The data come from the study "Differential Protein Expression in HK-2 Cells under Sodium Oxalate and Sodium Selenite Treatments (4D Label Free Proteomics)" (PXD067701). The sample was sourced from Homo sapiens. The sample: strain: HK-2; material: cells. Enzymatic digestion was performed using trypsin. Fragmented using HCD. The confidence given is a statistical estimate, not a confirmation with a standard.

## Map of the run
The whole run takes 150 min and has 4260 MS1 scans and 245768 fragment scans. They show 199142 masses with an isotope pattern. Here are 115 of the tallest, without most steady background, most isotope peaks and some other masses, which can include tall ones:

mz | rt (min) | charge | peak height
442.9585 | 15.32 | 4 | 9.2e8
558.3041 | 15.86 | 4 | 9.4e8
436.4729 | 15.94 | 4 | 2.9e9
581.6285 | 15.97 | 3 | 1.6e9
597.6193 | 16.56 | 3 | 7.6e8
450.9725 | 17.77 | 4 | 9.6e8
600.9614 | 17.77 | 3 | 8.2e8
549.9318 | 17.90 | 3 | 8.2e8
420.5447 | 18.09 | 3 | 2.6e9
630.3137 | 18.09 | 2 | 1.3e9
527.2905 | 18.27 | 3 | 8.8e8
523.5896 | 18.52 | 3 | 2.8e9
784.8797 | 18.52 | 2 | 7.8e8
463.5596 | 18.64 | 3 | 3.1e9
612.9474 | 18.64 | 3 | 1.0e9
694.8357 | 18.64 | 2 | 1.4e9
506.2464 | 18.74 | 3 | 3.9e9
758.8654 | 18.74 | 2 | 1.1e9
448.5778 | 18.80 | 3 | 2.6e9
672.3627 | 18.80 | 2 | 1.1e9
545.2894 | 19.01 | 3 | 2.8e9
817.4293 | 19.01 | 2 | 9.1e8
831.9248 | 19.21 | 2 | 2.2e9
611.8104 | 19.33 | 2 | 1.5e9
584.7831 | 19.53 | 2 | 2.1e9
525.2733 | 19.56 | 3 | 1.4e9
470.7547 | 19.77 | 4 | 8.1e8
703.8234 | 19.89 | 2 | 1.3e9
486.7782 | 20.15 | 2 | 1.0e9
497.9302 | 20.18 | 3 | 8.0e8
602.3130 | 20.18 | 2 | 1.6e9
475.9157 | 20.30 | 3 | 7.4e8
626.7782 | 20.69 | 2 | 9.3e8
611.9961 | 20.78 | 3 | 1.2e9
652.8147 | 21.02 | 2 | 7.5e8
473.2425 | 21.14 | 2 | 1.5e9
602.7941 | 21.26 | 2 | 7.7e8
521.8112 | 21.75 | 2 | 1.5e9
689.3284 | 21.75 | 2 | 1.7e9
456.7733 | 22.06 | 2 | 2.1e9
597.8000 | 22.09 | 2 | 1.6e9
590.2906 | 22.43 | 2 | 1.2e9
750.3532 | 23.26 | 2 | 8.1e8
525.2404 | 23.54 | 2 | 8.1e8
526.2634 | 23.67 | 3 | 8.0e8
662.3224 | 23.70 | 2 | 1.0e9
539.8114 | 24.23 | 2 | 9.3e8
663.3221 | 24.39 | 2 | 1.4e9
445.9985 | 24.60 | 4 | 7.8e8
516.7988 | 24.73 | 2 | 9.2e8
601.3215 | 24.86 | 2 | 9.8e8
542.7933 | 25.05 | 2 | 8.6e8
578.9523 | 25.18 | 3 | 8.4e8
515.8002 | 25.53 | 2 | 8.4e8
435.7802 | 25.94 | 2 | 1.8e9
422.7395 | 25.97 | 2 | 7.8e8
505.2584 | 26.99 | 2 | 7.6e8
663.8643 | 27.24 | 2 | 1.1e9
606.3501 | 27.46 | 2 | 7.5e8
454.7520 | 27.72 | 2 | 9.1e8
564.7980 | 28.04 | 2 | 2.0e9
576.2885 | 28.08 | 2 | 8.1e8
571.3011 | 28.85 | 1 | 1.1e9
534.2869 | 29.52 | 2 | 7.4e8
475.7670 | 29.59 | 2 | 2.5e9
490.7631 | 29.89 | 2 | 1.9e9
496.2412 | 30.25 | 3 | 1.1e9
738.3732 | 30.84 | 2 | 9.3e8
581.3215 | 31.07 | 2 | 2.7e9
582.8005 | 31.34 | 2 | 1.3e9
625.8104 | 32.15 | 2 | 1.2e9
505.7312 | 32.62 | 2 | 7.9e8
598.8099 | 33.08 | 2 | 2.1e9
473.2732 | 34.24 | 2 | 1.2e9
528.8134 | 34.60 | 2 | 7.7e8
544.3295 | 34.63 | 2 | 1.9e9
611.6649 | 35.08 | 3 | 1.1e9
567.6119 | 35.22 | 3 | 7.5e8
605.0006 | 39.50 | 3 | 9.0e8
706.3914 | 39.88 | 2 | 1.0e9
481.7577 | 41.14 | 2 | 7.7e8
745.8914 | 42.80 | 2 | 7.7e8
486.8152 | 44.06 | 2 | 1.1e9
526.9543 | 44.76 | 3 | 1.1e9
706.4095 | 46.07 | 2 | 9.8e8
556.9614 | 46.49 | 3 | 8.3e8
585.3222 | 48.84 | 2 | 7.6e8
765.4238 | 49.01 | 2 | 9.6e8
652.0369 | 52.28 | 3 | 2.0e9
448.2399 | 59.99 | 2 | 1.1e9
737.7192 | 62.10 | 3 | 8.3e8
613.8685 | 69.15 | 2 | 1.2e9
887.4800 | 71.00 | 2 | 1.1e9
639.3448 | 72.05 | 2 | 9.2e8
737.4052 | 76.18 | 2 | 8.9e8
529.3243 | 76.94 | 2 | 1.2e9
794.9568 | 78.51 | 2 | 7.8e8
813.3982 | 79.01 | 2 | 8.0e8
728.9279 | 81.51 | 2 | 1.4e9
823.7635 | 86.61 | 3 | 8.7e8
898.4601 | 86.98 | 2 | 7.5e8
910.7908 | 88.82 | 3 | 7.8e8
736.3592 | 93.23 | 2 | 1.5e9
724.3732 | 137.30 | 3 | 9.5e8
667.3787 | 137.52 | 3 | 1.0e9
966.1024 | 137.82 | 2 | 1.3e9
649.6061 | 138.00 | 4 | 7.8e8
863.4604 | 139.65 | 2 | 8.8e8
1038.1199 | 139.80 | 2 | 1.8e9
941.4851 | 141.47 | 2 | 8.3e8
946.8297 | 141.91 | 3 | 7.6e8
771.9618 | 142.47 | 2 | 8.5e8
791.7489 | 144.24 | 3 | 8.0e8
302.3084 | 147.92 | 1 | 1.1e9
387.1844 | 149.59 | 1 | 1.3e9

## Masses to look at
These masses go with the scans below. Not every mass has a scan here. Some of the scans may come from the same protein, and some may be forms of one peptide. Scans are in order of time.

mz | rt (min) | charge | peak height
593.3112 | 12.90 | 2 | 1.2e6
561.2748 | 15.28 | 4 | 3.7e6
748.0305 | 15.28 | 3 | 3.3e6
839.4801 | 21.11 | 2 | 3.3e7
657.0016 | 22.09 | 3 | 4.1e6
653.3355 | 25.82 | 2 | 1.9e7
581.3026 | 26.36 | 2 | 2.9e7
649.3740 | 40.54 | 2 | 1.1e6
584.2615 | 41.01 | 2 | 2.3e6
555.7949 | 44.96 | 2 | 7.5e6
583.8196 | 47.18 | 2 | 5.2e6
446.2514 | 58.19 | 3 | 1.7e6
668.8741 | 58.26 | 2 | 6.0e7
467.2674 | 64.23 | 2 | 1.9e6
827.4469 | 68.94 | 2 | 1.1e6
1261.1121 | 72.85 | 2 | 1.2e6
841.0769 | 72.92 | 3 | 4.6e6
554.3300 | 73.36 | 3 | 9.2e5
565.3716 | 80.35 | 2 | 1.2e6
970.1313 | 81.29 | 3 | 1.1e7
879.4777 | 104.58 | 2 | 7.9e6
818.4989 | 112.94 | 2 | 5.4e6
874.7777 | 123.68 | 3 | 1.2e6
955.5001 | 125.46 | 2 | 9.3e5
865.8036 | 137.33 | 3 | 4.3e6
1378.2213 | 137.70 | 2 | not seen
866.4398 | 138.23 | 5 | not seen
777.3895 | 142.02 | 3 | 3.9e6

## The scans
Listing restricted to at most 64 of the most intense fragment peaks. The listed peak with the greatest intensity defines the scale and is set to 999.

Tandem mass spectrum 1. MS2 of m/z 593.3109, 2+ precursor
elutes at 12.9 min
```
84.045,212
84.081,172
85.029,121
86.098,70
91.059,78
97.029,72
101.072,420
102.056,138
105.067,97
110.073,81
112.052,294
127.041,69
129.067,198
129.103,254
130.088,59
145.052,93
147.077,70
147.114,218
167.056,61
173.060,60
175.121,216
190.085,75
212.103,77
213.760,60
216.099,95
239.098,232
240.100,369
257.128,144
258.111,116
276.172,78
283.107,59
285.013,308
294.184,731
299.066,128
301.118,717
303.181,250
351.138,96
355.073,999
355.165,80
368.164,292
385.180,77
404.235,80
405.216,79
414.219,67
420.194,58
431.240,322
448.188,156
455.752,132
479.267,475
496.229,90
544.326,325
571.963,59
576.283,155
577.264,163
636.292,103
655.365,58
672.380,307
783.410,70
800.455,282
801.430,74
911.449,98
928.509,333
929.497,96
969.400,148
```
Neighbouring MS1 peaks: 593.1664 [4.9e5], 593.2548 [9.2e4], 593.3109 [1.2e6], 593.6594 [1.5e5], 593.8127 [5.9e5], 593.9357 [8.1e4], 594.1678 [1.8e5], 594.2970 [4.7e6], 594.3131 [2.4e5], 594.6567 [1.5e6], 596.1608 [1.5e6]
Peak identities: 175.12 y1+; 303.18 y2+; 431.24 y3+; 544.33 y4+; 672.38 y5+; 800.46 y6+; 928.51 y7+; 258.11 b2+; 414.22 y3-NH3+; 655.37 y5-NH3+; 783.41 y6-NH3+; 240.10 b2-H2O+; 368.16 b3-H2O+; 102.06 a1+; 84.05 Imm-E-H2O; 86.10 Imm-L/I; 101.07 Imm-Q
Peptide call: EQQQQLQQR, very high, 99%

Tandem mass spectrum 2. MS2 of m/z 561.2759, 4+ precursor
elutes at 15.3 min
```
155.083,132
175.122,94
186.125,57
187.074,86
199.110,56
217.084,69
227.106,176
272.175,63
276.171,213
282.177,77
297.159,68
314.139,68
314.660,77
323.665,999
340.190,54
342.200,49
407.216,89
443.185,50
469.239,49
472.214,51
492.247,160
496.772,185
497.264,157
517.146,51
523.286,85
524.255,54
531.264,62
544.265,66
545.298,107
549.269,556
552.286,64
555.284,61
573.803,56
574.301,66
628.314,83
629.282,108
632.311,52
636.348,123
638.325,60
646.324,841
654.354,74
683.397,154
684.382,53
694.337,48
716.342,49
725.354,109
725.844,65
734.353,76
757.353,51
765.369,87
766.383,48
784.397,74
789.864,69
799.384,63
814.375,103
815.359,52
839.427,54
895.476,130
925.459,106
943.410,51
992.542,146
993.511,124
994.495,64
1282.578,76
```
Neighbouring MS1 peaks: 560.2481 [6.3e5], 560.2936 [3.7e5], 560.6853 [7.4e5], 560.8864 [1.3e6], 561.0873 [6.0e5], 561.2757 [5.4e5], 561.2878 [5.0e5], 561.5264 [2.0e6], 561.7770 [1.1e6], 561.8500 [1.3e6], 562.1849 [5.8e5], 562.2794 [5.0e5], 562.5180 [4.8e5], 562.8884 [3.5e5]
Peak identities: 175.12 y1+; 276.17 y2+; 492.25 y4+; 549.27 y5+; 646.32 y6+; 323.67 y6++; 187.07 b2+; 654.35 b6+; 734.35 b14++; 531.26 y5-H2O+; 628.31 y6-H2O+; 314.66 y6-H2O++; 757.35 y7-H2O+; 814.38 y8-H2O+; 815.36 y8-NH3+; 472.21 y9-H2O++; 297.16 b3-H2O+; 636.35 b6-H2O+; 725.35 b14-H2O++; 725.84 b14-NH3++; 155.08 int(PG); 186.13 int(GK); 199.11 int(PE-CO); 217.08 int(ES); 227.11 int(PE); 314.14 int(PES); 340.19 int(PEI); 443.19 int(PESE)
Peptide call: EGKPEIEGKPESEGEPGSETR, high, 90%

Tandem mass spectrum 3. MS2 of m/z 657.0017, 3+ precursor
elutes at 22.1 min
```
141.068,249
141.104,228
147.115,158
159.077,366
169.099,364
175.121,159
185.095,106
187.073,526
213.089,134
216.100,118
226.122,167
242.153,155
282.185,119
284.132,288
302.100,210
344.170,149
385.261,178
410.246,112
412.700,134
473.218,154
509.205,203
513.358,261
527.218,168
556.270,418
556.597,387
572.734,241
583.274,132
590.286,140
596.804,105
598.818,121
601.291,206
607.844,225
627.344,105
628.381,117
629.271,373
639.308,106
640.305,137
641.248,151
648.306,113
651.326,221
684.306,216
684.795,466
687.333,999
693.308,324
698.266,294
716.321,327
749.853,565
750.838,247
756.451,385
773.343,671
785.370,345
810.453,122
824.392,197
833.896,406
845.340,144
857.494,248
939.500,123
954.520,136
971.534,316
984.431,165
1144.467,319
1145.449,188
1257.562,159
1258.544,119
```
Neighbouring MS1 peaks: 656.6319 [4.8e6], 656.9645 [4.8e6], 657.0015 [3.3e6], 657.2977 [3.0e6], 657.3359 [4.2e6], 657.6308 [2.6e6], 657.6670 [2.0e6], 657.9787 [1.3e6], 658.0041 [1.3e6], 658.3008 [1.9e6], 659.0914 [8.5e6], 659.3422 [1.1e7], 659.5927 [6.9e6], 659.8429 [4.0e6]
Peak identities: 175.12 y1+; 385.26 y3+; 513.36 y4+; 628.38 y5+; 756.45 y7+; 857.49 y8+; 971.53 y9+; 627.34 y12++; 716.32 b6+; 773.34 b7+; 954.52 y9-NH3+; 601.29 b5-H2O+; 651.33 parent-NH3+++
Peptide call: M(+15.99)VMIQD(-18.01)GPQNTGADKPLR, very low, 20% / MVM(+15.99)IQD(-18.01)GPQNTGADKPLR, very low, 15%
Too few site-determining ions to place the modification firmly.

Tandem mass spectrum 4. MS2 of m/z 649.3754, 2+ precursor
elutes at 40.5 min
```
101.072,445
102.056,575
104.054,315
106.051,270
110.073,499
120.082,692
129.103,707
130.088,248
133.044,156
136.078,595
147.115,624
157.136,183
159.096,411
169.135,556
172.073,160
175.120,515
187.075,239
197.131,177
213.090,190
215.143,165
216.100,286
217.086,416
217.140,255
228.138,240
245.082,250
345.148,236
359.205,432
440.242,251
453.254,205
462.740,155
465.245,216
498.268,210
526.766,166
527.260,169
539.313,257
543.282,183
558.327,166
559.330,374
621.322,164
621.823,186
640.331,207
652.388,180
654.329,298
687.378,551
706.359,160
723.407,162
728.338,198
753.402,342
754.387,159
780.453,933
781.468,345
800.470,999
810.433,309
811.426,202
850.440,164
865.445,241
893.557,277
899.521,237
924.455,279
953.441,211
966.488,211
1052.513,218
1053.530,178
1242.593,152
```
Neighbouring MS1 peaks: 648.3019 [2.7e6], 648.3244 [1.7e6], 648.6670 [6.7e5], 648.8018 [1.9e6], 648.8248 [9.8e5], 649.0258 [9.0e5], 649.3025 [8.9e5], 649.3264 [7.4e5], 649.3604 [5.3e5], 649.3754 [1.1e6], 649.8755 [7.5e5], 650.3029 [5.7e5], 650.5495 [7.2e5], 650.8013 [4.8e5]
Peak identities: 175.12 y1+; 359.21 y3+; 559.33 y5+; 687.38 y6+; 800.47 y7+; 899.52 y8+; 498.27 b5+; 101.07 Imm-Q
Peptide call: LGNNVLQSLPSR, very high, 99%

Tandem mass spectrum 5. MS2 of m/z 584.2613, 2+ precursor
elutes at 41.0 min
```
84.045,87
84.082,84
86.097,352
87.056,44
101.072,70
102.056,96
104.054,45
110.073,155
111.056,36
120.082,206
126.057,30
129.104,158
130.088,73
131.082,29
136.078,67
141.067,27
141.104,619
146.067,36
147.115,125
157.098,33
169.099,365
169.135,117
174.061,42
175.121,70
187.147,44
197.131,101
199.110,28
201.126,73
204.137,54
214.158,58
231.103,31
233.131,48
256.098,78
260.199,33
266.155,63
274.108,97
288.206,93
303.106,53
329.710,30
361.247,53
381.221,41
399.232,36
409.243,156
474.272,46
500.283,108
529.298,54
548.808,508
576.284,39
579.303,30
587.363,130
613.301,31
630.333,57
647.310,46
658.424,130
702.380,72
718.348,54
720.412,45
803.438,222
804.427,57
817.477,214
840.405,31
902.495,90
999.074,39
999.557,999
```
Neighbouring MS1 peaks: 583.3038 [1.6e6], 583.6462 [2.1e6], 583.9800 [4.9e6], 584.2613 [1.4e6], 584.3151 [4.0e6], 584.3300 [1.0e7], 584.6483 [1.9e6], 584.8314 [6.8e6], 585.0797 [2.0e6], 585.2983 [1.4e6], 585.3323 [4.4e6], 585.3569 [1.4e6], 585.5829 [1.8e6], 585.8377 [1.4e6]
Peak identities: 147.12 y1+; 204.14 y2+; 647.31 y6+; 718.35 y7+; 174.06 b1+; 303.11 b2+; 129.10 y1-H2O+; 130.09 y1-NH3+; 146.07 a1+; 84.05 Imm-E-H2O; 84.08 Imm-K-NH3; 87.06 Imm-N; 102.06 Imm-E; 104.05 Imm-M; 120.08 Imm-F
Peptide call: (+42.01)-MEFAAENEGK, high, 90%

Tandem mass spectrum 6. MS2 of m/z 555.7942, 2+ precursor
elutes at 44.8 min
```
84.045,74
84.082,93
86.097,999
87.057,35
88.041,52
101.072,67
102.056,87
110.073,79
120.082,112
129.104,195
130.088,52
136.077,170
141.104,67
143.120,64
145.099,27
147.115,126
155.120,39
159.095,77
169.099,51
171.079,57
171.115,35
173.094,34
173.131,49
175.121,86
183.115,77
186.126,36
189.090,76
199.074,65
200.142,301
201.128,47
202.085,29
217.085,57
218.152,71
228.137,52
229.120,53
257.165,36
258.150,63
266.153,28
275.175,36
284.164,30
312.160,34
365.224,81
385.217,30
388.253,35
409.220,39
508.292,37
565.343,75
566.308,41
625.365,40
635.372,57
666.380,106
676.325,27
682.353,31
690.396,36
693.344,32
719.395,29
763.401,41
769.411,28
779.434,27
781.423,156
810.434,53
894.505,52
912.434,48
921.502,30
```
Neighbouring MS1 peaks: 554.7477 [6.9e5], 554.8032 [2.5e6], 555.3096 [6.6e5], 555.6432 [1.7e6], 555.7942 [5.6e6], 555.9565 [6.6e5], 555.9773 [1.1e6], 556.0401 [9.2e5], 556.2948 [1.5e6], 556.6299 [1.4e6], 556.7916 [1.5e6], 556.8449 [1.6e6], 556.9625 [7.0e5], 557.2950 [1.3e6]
Peak identities: 147.12 y1+; 218.15 y2+; 365.22 y3+; 565.34 y5+; 781.42 y7+; 894.51 y8+; 217.09 b2+; 129.10 y1-H2O+; 130.09 y1-NH3+; 200.14 y2-H2O+; 201.13 y2-NH3+; 763.40 y7-H2O+; 199.07 b2-H2O+; 312.16 b3-H2O+; 102.06 a1+; 189.09 a2+; 229.12 int(LD); 84.05 Imm-E-H2O; 84.08 Imm-K-NH3; 86.10 Imm-L/I; 88.04 Imm-D; 120.08 Imm-F
Peptide call: ESLDTSLFAK, very high, 99%

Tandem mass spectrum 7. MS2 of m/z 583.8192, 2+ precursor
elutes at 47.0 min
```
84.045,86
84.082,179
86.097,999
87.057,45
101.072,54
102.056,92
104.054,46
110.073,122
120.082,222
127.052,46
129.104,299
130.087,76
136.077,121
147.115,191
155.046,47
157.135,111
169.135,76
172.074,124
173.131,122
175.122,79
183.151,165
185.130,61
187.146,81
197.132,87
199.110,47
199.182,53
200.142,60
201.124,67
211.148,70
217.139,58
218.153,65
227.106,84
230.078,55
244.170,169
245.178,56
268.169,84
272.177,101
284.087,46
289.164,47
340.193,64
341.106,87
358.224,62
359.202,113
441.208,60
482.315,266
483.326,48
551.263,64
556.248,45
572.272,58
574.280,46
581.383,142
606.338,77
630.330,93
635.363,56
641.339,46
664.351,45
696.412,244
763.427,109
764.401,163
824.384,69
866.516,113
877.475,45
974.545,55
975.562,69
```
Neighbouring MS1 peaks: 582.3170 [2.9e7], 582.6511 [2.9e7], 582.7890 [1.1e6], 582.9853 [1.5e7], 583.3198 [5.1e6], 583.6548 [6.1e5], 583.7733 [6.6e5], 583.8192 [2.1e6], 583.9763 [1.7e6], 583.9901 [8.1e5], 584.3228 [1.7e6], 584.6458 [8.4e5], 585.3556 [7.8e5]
Peak identities: 175.12 y1+; 272.18 y2+; 482.32 y4+; 581.38 y5+; 696.41 y6+; 866.52 y8+; 172.07 b2+; 340.19 y6-NH3++; 155.05 b2-NH3+; 284.09 b3-NH3+; 84.05 Imm-E-H2O; 86.10 Imm-L/I; 87.06 Imm-N; 102.06 Imm-E
Peptide call: GNEGIDVPIPR, very high, 99%

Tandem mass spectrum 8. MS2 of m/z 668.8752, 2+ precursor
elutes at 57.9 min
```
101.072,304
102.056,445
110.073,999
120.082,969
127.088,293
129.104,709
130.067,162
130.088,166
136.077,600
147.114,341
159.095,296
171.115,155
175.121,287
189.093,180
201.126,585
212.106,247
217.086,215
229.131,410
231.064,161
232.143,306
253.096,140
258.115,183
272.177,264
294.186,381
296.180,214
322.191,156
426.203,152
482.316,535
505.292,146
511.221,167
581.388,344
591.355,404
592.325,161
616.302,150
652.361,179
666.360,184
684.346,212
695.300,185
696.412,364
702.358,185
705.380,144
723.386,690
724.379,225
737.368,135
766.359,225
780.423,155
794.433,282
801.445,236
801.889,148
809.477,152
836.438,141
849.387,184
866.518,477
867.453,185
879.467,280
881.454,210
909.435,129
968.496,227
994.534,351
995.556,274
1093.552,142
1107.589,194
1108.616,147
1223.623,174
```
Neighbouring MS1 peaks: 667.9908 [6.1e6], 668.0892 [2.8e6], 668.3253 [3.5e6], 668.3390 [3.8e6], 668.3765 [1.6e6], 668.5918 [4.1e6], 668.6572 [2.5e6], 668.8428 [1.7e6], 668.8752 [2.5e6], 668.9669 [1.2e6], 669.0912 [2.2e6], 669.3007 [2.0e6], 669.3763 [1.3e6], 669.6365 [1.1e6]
Against scan 7, this peptide measures about 170.11 Da heavier. Shared peaks include scan 7's y1+, y2+, y4+, y5+, y6+ and y8+.
Peak identities: 175.12 y1+; 272.18 y2+; 482.32 y4+; 581.39 y5+; 696.41 y6+; 809.48 y7+; 866.52 y8+; 995.56 y9+; 1223.62 y12+; 171.12 b2+; 511.22 b6-NH3+; 102.06 Imm-E
Peptide call: IGGNEGIDVPIPR, very high, 99%

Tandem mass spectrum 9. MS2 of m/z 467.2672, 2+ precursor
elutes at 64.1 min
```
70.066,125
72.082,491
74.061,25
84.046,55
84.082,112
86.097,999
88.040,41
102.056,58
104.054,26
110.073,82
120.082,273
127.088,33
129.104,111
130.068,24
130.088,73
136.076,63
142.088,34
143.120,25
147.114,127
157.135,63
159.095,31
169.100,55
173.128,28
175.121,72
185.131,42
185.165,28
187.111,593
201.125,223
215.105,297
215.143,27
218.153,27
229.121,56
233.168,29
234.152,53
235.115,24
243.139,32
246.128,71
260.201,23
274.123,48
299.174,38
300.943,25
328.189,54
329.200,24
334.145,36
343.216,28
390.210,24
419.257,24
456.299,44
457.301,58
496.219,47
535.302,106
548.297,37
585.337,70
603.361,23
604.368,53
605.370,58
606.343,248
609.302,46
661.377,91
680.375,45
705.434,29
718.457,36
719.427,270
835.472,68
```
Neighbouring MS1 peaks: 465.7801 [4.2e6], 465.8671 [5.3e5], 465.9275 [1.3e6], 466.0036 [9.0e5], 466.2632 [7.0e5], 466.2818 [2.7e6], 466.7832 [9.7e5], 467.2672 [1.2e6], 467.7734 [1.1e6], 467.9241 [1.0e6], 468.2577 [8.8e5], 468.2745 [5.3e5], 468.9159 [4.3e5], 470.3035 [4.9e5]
Peak identities: 175.12 y1+; 535.30 y4+; 606.34 y5+; 719.43 y6+; 215.11 b2+; 328.19 b3+; 88.04 a1+; 187.11 a2+; 157.14 int(LA-CO); 185.13 int(LA); 299.17 int(LAN); 72.08 Imm-V; 86.10 Imm-L/I; 120.08 Imm-F
Peptide call: DVLANVFR, high, 90%

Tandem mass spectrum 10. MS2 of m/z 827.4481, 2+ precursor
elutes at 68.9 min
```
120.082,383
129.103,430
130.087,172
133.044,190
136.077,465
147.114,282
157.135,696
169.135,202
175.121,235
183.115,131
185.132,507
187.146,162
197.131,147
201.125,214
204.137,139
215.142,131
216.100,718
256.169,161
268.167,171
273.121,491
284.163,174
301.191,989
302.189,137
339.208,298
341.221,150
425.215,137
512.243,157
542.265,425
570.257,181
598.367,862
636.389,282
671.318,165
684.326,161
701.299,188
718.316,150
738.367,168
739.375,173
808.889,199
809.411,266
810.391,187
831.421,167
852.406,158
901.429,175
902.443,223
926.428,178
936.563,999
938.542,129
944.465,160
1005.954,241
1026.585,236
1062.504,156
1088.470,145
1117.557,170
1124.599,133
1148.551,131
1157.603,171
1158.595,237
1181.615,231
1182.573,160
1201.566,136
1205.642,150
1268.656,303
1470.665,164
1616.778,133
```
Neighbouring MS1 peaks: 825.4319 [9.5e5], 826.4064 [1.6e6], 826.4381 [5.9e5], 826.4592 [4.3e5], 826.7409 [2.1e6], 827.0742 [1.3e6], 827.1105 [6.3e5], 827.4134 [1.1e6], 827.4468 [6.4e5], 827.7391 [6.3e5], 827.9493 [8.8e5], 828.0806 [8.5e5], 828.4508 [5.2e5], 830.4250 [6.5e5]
Peak identities: 147.11 y1+; 204.14 y2+; 301.19 y3+; 598.37 y6+; 936.56 y10+; 1124.60 y12+; 1181.62 y13+; 1268.66 y14+; 216.10 b2+; 273.12 b3+; 718.32 b8+; 129.10 y1-H2O+; 130.09 y1-NH3+; 284.16 y3-NH3+; 512.24 b6-H2O+; 570.26 b7-NH3+; 701.30 b8-NH3+; 926.43 b11-NH3+; 268.17 int(LPG); 339.21 int(PGAL)
Peptide call: NTGLSGGMPGALPSLPGK, very high, 99%

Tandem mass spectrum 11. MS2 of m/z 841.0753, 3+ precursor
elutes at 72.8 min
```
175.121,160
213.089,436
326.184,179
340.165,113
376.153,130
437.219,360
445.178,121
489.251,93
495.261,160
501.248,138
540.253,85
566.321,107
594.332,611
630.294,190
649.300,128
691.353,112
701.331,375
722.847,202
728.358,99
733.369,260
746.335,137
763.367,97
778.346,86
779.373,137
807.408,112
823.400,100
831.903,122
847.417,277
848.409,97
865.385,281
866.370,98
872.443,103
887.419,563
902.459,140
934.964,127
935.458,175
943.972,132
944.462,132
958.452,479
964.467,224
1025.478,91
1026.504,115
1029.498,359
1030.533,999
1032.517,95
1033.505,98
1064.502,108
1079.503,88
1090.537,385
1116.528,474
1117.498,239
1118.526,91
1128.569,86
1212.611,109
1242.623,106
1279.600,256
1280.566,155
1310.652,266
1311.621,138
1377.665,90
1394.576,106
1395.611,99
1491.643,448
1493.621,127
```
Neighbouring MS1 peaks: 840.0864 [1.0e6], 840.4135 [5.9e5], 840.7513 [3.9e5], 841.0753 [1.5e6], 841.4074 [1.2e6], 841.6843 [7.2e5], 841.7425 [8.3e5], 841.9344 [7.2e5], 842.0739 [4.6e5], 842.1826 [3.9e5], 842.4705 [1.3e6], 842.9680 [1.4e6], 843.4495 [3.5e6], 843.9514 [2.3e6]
Peak identities: 175.12 y1+; 501.25 y3+; 630.29 y4+; 701.33 y5+; 887.42 y6+; 958.45 y7+; 1029.50 y8+; 1116.53 y9+; 1279.60 y10+; 1491.64 y12+; 746.34 y12++; 594.33 b7+; 902.46 b11+; 1030.53 b12+; 1242.62 b14+; 1118.53 y21-H2O++; 213.09 int(PD); 340.17 int(PGGQ); 376.15 int(PDY); 437.22 int(PPGGQ); 495.26 int(PAPTGA)
Peptide call: VPAPTGAPPGGQPDYSAAWAEYYR, very high, 99%

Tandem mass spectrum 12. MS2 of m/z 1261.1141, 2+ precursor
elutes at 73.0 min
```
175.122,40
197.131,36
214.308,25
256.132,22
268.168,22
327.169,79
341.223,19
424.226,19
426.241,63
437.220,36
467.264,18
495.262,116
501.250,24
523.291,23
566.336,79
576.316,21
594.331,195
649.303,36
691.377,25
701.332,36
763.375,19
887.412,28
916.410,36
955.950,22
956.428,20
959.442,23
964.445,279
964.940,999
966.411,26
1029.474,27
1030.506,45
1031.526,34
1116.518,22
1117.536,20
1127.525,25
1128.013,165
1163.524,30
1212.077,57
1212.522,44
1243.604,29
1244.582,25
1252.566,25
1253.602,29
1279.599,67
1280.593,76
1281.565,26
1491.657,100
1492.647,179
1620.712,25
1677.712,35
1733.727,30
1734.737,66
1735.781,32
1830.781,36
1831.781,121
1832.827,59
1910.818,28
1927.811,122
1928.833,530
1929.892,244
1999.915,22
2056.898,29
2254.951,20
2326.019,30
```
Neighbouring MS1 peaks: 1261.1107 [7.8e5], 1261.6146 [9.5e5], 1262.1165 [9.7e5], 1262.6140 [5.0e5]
The same neutral mass as scan 11, at another charge and at about the same time. The peaks in common include scan 11's y1+, y3+, y5+, y6+, y8+, y9+, y10+ and y12+.
Peak identities: 175.12 y1+; 501.25 y3+; 701.33 y5+; 887.41 y6+; 1029.47 y8+; 1116.52 y9+; 1279.60 y10+; 1491.66 y12+; 964.45 y17++; 1127.53 y21++; 197.13 b2+; 268.17 b3+; 523.29 b6+; 594.33 b7+; 691.38 b8+; 576.32 b7-H2O+; 566.34 a7+; 256.13 int(PTG); 327.17 int(APTG); 424.23 int(PAPTG); 437.22 int(PPGGQ); 495.26 int(PAPTGA); 1280.59 y10+ iso1
Peptide call: VPAPTGAPPGGQPDYSAAWAEYYR, very high, 99%

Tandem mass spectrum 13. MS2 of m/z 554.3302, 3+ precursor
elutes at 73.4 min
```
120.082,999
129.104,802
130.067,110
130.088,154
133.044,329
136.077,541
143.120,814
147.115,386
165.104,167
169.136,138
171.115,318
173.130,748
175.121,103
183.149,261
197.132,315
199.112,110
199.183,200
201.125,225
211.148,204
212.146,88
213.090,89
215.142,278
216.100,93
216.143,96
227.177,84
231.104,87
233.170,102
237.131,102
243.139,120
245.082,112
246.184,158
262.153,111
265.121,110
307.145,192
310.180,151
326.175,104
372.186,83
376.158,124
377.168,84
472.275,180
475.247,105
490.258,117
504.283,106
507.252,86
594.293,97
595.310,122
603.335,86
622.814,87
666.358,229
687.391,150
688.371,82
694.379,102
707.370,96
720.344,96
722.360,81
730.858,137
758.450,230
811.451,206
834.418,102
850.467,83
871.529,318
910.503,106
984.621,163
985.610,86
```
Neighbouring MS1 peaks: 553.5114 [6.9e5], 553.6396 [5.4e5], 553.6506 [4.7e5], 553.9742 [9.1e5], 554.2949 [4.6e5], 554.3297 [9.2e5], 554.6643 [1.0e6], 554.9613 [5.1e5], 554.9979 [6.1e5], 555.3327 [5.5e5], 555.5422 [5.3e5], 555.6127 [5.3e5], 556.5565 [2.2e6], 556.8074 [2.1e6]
Peak identities: 147.12 y1+; 246.18 y2+; 472.28 y4+; 758.45 y7+; 871.53 y8+; 984.62 y9+; 171.12 b2+; 129.10 y1-H2O+; 130.09 y1-NH3+; 143.12 a2+; 326.18 int(PEV); 507.25 int(IETY); 136.08 Imm-Y
Peptide call: GIETYLIIASKPEVK, very high, 98%

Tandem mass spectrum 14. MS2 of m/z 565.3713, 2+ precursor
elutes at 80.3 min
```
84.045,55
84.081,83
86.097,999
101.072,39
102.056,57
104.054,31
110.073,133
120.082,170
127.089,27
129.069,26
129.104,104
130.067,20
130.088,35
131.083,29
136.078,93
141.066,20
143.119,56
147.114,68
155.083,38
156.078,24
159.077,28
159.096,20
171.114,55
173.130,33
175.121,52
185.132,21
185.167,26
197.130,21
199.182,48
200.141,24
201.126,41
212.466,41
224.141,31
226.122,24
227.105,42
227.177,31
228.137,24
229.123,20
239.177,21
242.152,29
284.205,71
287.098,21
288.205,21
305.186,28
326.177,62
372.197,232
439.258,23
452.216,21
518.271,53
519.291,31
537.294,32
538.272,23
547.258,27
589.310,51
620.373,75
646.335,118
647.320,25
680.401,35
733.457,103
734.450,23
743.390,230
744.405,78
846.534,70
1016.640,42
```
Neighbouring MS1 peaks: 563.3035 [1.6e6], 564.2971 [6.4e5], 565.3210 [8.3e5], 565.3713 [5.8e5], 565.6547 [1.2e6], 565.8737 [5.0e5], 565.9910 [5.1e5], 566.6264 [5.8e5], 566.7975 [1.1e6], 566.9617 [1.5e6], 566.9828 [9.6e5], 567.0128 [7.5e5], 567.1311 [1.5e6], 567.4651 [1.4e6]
Peak identities: 147.11 y1+; 305.19 y3+; 620.37 y6+; 733.46 y7+; 846.53 y8+; 1016.64 y10+; 171.11 b2+; 284.21 b3+; 129.10 y1-H2O+; 130.09 y1-NH3+; 143.12 a2+; 84.08 Imm-K-NH3; 86.10 Imm-L/I
Peptide call: IGILITTIASK, high, 95%

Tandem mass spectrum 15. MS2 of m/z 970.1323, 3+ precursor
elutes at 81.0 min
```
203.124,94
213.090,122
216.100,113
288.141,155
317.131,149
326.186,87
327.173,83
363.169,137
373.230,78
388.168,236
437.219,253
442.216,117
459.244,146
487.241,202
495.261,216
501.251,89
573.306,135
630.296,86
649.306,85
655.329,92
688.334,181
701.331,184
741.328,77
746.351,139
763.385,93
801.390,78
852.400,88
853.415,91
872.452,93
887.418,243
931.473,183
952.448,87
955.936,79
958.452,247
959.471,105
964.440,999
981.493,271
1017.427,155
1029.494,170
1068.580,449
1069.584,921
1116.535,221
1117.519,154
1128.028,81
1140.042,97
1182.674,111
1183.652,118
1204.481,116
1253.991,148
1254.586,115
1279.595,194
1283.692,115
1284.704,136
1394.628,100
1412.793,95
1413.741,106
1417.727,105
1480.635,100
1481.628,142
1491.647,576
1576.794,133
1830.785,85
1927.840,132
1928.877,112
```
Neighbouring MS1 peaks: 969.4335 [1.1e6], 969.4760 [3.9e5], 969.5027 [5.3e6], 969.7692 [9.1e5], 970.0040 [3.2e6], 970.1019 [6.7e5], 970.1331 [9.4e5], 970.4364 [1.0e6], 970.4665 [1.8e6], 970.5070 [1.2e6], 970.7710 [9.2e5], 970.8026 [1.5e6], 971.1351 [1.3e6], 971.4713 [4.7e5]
Against scan 12, this peptide measures about 387.16 Da heavier. Recurring here: that scan's y3+, y5+, y6+, y8+, y9+, y10+, y12+ and y17++. Moved by the same mass: scan 12's b3+ to 655.33 (b7+ here), b7+ to 981.49 (b11+ here).
Peak identities: 501.25 y3+; 630.30 y4+; 701.33 y5+; 887.42 y6+; 958.45 y7+; 1029.49 y8+; 1116.54 y9+; 1279.60 y10+; 1394.63 y11+; 1491.65 y12+; 746.35 y12++; 1830.79 y16+; 1927.84 y17+; 964.44 y17++; 317.13 b3+; 388.17 b4+; 487.24 b5+; 655.33 b7+; 853.42 b9+; 981.49 b11+; 1417.73 b16+; 955.94 y17-NH3++; 459.24 a5+; 327.17 int(APTG); 437.22 int(PPGGQ); 495.26 int(PAPTGA)
Peptide call: MGQAVPAPTGAPPGGQPDYSAAWAEYYR, very high, 99%

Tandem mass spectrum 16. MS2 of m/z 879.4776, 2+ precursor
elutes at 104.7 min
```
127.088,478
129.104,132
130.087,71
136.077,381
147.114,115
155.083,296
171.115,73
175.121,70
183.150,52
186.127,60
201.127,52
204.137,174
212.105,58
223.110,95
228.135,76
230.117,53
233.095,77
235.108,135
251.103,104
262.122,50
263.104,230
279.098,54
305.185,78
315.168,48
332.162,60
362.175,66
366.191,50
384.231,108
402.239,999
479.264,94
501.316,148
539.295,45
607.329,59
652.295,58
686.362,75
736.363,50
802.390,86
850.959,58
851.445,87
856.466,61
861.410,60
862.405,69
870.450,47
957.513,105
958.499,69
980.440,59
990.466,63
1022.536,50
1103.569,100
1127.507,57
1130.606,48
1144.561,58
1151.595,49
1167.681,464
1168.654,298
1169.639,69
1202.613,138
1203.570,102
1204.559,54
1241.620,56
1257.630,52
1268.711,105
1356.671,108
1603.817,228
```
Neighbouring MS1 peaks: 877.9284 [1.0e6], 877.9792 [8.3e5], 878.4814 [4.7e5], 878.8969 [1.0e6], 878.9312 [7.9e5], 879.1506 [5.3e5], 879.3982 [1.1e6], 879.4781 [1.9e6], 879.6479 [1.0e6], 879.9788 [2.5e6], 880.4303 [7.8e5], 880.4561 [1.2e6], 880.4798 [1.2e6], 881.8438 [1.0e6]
Peak identities: 147.11 y1+; 204.14 y2+; 305.19 y3+; 402.24 y4+; 501.32 y5+; 1151.60 y10+; 1603.82 y15+; 850.96 y16++; 155.08 b2+; 479.26 b6+; 607.33 b7+; 736.36 b8+; 1144.56 b11+; 1257.63 b12+; 1356.67 b13+; 129.10 y1-H2O+; 130.09 y1-NH3+; 186.13 y2-H2O+; 384.23 y4-H2O+; 980.44 b10-NH3+; 1127.51 b11-NH3+; 127.09 a2+; 870.45 parent-H2O++; 171.12 int(GL); 212.11 int(PGG); 228.14 int(GGL); 262.12 int(FN)
Peptide call: GPPGGLQEFNFIVPTGK, very high, 99%

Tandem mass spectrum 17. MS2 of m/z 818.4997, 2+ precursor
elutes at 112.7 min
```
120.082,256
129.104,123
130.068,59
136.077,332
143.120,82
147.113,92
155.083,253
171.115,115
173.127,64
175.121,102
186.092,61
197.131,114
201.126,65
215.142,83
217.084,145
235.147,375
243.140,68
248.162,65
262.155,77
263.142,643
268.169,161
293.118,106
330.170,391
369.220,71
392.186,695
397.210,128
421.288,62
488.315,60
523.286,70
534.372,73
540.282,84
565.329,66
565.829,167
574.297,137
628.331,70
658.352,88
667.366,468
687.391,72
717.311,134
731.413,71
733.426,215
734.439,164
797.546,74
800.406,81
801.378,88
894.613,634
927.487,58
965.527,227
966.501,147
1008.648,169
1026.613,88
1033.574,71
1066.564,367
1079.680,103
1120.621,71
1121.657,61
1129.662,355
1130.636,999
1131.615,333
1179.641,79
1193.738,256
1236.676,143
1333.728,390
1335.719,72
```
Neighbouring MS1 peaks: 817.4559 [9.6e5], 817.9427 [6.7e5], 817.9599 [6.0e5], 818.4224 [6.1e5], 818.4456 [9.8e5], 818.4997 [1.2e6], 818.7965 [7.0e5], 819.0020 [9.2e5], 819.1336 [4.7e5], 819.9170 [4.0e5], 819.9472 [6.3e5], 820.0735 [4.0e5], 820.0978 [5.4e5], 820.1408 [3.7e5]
Peak identities: -
Peptide call: unknown

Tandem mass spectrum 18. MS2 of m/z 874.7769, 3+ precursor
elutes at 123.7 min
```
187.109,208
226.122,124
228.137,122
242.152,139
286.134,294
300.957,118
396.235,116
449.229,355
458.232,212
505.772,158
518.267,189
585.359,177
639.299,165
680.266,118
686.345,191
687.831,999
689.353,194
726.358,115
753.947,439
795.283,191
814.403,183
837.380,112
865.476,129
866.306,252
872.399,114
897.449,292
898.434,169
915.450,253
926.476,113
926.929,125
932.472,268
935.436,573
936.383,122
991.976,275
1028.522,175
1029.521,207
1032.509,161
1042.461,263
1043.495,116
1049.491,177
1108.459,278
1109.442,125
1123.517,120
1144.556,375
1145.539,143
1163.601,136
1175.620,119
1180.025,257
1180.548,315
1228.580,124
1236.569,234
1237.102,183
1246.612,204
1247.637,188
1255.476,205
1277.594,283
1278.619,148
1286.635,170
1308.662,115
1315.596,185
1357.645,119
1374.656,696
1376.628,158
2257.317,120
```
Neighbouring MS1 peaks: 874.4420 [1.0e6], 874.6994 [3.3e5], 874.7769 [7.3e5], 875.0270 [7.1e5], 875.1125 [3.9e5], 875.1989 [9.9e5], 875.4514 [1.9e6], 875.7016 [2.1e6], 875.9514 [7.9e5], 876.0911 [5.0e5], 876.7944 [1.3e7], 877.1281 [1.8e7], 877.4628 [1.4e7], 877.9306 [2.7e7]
Peak identities: -
Peptide call: no confident match

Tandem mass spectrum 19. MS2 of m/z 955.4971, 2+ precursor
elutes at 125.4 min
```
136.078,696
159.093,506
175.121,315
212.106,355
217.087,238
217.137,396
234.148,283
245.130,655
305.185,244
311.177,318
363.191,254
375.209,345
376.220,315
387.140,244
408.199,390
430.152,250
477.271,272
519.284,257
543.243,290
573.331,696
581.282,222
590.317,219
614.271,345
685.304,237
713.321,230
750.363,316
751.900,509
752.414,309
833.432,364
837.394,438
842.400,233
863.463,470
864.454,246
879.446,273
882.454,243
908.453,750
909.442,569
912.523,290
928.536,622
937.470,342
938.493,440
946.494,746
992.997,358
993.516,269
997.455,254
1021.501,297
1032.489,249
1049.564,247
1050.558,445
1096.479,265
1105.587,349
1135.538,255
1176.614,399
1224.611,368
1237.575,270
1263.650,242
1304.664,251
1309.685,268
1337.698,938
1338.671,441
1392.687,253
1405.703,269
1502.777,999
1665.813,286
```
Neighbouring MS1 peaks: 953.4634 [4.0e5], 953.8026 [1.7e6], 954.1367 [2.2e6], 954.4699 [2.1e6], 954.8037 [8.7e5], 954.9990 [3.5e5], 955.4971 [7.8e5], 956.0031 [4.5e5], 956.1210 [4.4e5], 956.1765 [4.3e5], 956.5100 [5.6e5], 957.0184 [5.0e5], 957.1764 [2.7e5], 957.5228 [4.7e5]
Peak identities: 234.15 y2+; 305.19 y3+; 376.22 y4+; 477.27 y5+; 863.46 y8+; 1105.59 y10+; 1176.61 y11+; 1304.66 y12+; 1502.78 y14+; 751.90 y14++; 833.43 y15++; 245.13 b2+; 408.20 b3+; 573.33 y6-NH3+; 217.14 a2+; 946.49 parent-H2O++; 136.08 Imm-Y; 159.09 Imm-W
Peptide call: FPYPTQAELSWLTAASK, high, 90%

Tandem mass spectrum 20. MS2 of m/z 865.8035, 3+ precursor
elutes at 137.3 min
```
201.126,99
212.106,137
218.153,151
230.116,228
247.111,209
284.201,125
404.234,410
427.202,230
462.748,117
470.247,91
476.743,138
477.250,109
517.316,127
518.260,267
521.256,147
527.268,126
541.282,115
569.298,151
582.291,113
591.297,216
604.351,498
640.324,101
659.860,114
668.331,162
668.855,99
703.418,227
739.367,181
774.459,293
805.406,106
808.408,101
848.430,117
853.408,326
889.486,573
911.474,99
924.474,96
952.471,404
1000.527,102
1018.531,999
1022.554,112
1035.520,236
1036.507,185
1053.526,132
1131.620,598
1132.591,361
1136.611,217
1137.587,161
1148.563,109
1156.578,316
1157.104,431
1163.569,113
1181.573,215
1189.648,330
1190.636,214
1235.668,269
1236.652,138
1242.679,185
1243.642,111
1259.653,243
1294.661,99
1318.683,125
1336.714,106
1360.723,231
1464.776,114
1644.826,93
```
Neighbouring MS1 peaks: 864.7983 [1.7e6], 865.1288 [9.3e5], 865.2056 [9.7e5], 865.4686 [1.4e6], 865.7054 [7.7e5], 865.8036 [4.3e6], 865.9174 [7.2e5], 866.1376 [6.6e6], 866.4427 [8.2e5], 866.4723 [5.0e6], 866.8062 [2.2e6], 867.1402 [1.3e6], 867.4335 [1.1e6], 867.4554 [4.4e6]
Peak identities: 218.15 y2+; 404.23 y3+; 517.32 y4+; 604.35 y5+; 703.42 y6+; 774.46 y7+; 889.49 y8+; 1018.53 y9+; 1131.62 y10+; 1360.72 y12+; 1000.53 y18++; 284.20 b3+; 1022.55 b10+; 1235.67 b12+; 1336.71 b13+; 668.86 b13++; 1464.78 b14+; 911.47 b17++; 201.13 y2-NH3+; 659.86 b13-H2O++; 212.11 int(PN); 230.12 int(TQ); 521.26 int(PNTAH)
Peptide call: LGIPNTAHFANVTQIEDAVSLWAK, very high, 99%

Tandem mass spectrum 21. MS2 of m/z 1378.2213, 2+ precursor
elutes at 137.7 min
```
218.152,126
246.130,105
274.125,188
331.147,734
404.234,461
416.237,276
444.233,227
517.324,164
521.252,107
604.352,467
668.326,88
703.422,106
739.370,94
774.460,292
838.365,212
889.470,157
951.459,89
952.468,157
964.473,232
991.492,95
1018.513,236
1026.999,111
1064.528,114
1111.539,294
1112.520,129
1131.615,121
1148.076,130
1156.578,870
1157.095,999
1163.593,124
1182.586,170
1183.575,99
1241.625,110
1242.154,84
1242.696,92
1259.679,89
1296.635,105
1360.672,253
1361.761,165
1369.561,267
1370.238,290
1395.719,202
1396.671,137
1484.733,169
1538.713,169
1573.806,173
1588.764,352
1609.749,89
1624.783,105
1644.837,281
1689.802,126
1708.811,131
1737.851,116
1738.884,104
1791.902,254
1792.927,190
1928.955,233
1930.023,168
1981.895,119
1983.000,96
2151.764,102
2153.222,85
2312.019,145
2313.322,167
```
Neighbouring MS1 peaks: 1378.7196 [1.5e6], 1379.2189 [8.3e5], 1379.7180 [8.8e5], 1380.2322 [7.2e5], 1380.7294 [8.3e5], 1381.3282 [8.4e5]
Against scan 20, this peptide measures about 160.04 Da heavier. Shared peaks include scan 20's y3+, y4+, y5+, y6+, y7+, y8+, y9+ and y10+. Moved by the same mass, divided by the ion's charge: scan 20's b3+ to 444.23 (b4+ here), b10+ to 1182.59 (b11+ here), b12+ to 1395.72 (b13+ here), b14+ to 1624.78 (b15+ here), b17++ to 991.49 (b18++ here).
Peak identities: 218.15 y2+; 404.23 y3+; 517.32 y4+; 604.35 y5+; 703.42 y6+; 774.46 y7+; 889.47 y8+; 1018.51 y9+; 1131.62 y10+; 1259.68 y11+; 1573.81 y14+; 1644.84 y15+; 1791.90 y16+; 1928.96 y17+; 1156.58 y21++; 1241.63 y23++; 274.13 b2+; 331.15 b3+; 444.23 b4+; 964.47 b9+; 1111.54 b10+; 1182.59 b11+; 1296.64 b12+; 1395.72 b13+; 1624.78 b15+; 1737.85 b16+; 991.49 b18++; 1027.00 b19++; 1983.00 y18-NH3+; 1148.08 y21-NH3++; 246.13 a2+; 416.24 a4+; 521.25 int(PNTAH)
Peptide call: C(+57.02)LGIPNTAHFANVTQIEDAVSLWAK, very high, 99%

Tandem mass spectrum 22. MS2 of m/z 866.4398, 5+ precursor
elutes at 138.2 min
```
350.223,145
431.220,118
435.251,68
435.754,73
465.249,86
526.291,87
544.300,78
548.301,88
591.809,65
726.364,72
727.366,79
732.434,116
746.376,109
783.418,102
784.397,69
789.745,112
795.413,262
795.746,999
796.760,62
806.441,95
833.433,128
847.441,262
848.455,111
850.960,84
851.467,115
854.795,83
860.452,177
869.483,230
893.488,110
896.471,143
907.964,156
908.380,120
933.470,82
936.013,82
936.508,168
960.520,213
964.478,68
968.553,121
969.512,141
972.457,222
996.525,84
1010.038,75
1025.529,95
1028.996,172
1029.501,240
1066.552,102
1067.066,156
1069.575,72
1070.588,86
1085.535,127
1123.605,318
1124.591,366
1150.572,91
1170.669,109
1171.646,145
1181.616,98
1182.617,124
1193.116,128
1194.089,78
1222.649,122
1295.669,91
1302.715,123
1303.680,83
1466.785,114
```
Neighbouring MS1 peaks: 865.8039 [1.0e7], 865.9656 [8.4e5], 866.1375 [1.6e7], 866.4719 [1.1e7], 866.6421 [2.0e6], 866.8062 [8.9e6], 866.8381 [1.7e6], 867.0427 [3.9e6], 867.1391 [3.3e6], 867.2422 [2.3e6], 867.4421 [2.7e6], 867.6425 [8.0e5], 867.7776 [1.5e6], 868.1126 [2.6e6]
Peak identities: 972.46 b17++; 1029.00 b18++; 1193.12 b21++; 795.75 b21+++; 1029.50 b18++ iso1
Peptide call: WQHLADLADFALAM(+15.99)KDTLTNINNQSFNNFM(+15.99)LRIGMNK, very low, 25% / WQHLADLADFALAM(+15.99)KDTLTNINNQSFNNFMLRIGM(+15.99)NK, very low, 15% / WQHLADLADFALAMKDTLTNINNQSFNNFM(+15.99)LRIGM(+15.99)NK, very low, 10%
Too few site-determining ions to place the modification firmly.
Probably co-isolated: VIHDNFGIVEGLMTTVHAITATQK (3+), giving 465.25 b4+; 548.30 y5+; 869.48 y8+; 968.55 y9+

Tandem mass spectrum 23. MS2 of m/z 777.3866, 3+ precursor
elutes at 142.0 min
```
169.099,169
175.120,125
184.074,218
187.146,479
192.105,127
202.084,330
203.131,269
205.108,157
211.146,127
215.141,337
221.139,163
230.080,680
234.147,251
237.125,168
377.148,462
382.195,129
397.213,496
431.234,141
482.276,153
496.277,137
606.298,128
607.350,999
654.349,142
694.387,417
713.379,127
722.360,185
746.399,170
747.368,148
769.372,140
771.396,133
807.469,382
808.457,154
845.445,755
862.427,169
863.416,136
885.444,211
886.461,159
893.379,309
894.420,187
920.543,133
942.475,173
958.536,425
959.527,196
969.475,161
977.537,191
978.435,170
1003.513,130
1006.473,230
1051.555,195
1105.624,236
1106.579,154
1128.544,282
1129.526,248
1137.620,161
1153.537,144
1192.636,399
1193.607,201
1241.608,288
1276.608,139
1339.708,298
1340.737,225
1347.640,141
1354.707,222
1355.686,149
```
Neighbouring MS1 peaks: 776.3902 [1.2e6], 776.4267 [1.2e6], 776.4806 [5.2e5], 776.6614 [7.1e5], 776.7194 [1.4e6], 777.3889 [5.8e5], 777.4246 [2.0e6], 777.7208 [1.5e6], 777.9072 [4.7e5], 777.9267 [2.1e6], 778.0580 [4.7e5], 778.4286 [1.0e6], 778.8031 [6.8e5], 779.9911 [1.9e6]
Peak identities: 234.15 y2+; 397.21 y3+; 607.35 y5+; 885.44 y7+; 1128.54 y9+; 1241.61 y10+; 1354.71 y11+; 230.08 b2+; 377.15 b3+; 202.08 a2+; 382.20 int(MLH)
Peptide call: NDFAFMLHLIDQYDPLYSK, very high, 99%

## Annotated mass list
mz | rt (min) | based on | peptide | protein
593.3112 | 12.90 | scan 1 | EQQQQLQQR | TOMM22
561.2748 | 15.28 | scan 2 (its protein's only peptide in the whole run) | EGKPEIEGKPESEGEPGSETR | TCEAL4 (rests on one peptide)
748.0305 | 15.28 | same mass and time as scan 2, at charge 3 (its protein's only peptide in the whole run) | EGKPEIEGKPESEGEPGSETR | TCEAL4 (rests on one peptide)
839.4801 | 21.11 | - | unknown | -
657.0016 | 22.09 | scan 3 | M(+15.99)VMIQD(-18.01)GPQNTGADKPLR (only a guess) | FUBP1, if the peptide is right
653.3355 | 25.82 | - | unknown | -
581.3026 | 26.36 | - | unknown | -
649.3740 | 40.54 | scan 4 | LGNNVLQSLPSR | LRRC8A
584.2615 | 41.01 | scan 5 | (+42.01)-MEFAAENEGK | ZNHIT6
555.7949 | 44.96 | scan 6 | ESLDTSLFAK | SF3A3
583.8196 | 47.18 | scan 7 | GNEGIDVPIPR | FUBP1
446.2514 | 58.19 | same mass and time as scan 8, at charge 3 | IGGNEGIDVPIPR | FUBP1
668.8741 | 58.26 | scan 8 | IGGNEGIDVPIPR | FUBP1
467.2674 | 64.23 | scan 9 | DVLANVFR | TNPO2
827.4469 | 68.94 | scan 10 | NTGLSGGMPGALPSLPGK | TOMM22
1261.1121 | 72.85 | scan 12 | VPAPTGAPPGGQPDYSAAWAEYYR | FUBP1
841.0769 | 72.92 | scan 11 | VPAPTGAPPGGQPDYSAAWAEYYR | FUBP1
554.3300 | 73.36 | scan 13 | GIETYLIIASKPEVK | ADCY3
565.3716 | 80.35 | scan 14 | IGILITTIASK | TNPO2
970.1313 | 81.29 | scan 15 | MGQAVPAPTGAPPGGQPDYSAAWAEYYR | FUBP1
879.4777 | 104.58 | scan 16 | GPPGGLQEFNFIVPTGK | FUBP1
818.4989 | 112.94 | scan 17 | unknown | -
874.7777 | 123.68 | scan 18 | unknown | -
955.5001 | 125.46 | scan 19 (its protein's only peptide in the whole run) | FPYPTQAELSWLTAASK | ZHX2 (rests on one peptide)
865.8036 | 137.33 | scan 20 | LGIPNTAHFANVTQIEDAVSLWAK | SF3A3
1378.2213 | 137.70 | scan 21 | C(+57.02)LGIPNTAHFANVTQIEDAVSLWAK | SF3A3
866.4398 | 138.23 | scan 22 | WQHLADLADFALAM(+15.99)KDTLTNINNQSFNNFM(+15.99)LRIGMNK (only a guess) | ADCY3, if the peptide is right
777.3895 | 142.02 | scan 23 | NDFAFMLHLIDQYDPLYSK | LRRC8A

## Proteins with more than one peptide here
- Scans 1 and 10: 2 peptides of Mitochondrial import receptor subunit TOM22 homolog (TOMM22, Q9NS69). These scans cover residues 109-117 and 124-141 of its 142 residues.
- Scans 4 and 23: 2 peptides of Volume-regulated anion channel subunit LRRC8A (LRRC8A, Q8IWT6). These scans cover residues 370-388 and 738-749 of its 810 residues.
- Scans 6, 20 and 21: 3 peptides of Splicing factor 3A subunit 3 (SF3A3, Q12874). These scans cover residues 294-303 and 437-461 of its 501 residues.
- Scans 7, 8, 11, 12, 15 and 16: 5 peptides of Far upstream element-binding protein 1 (FUBP1, Q96AE4). These scans cover residues 272-284, 371-387 and 593-620 of its 644 residues. Scan 3 may belong here too.
- Scans 9 and 14: 2 peptides of Transportin-2 (TNPO2, O14787). These scans cover residues 108-118 and 381-388 of its 897 residues.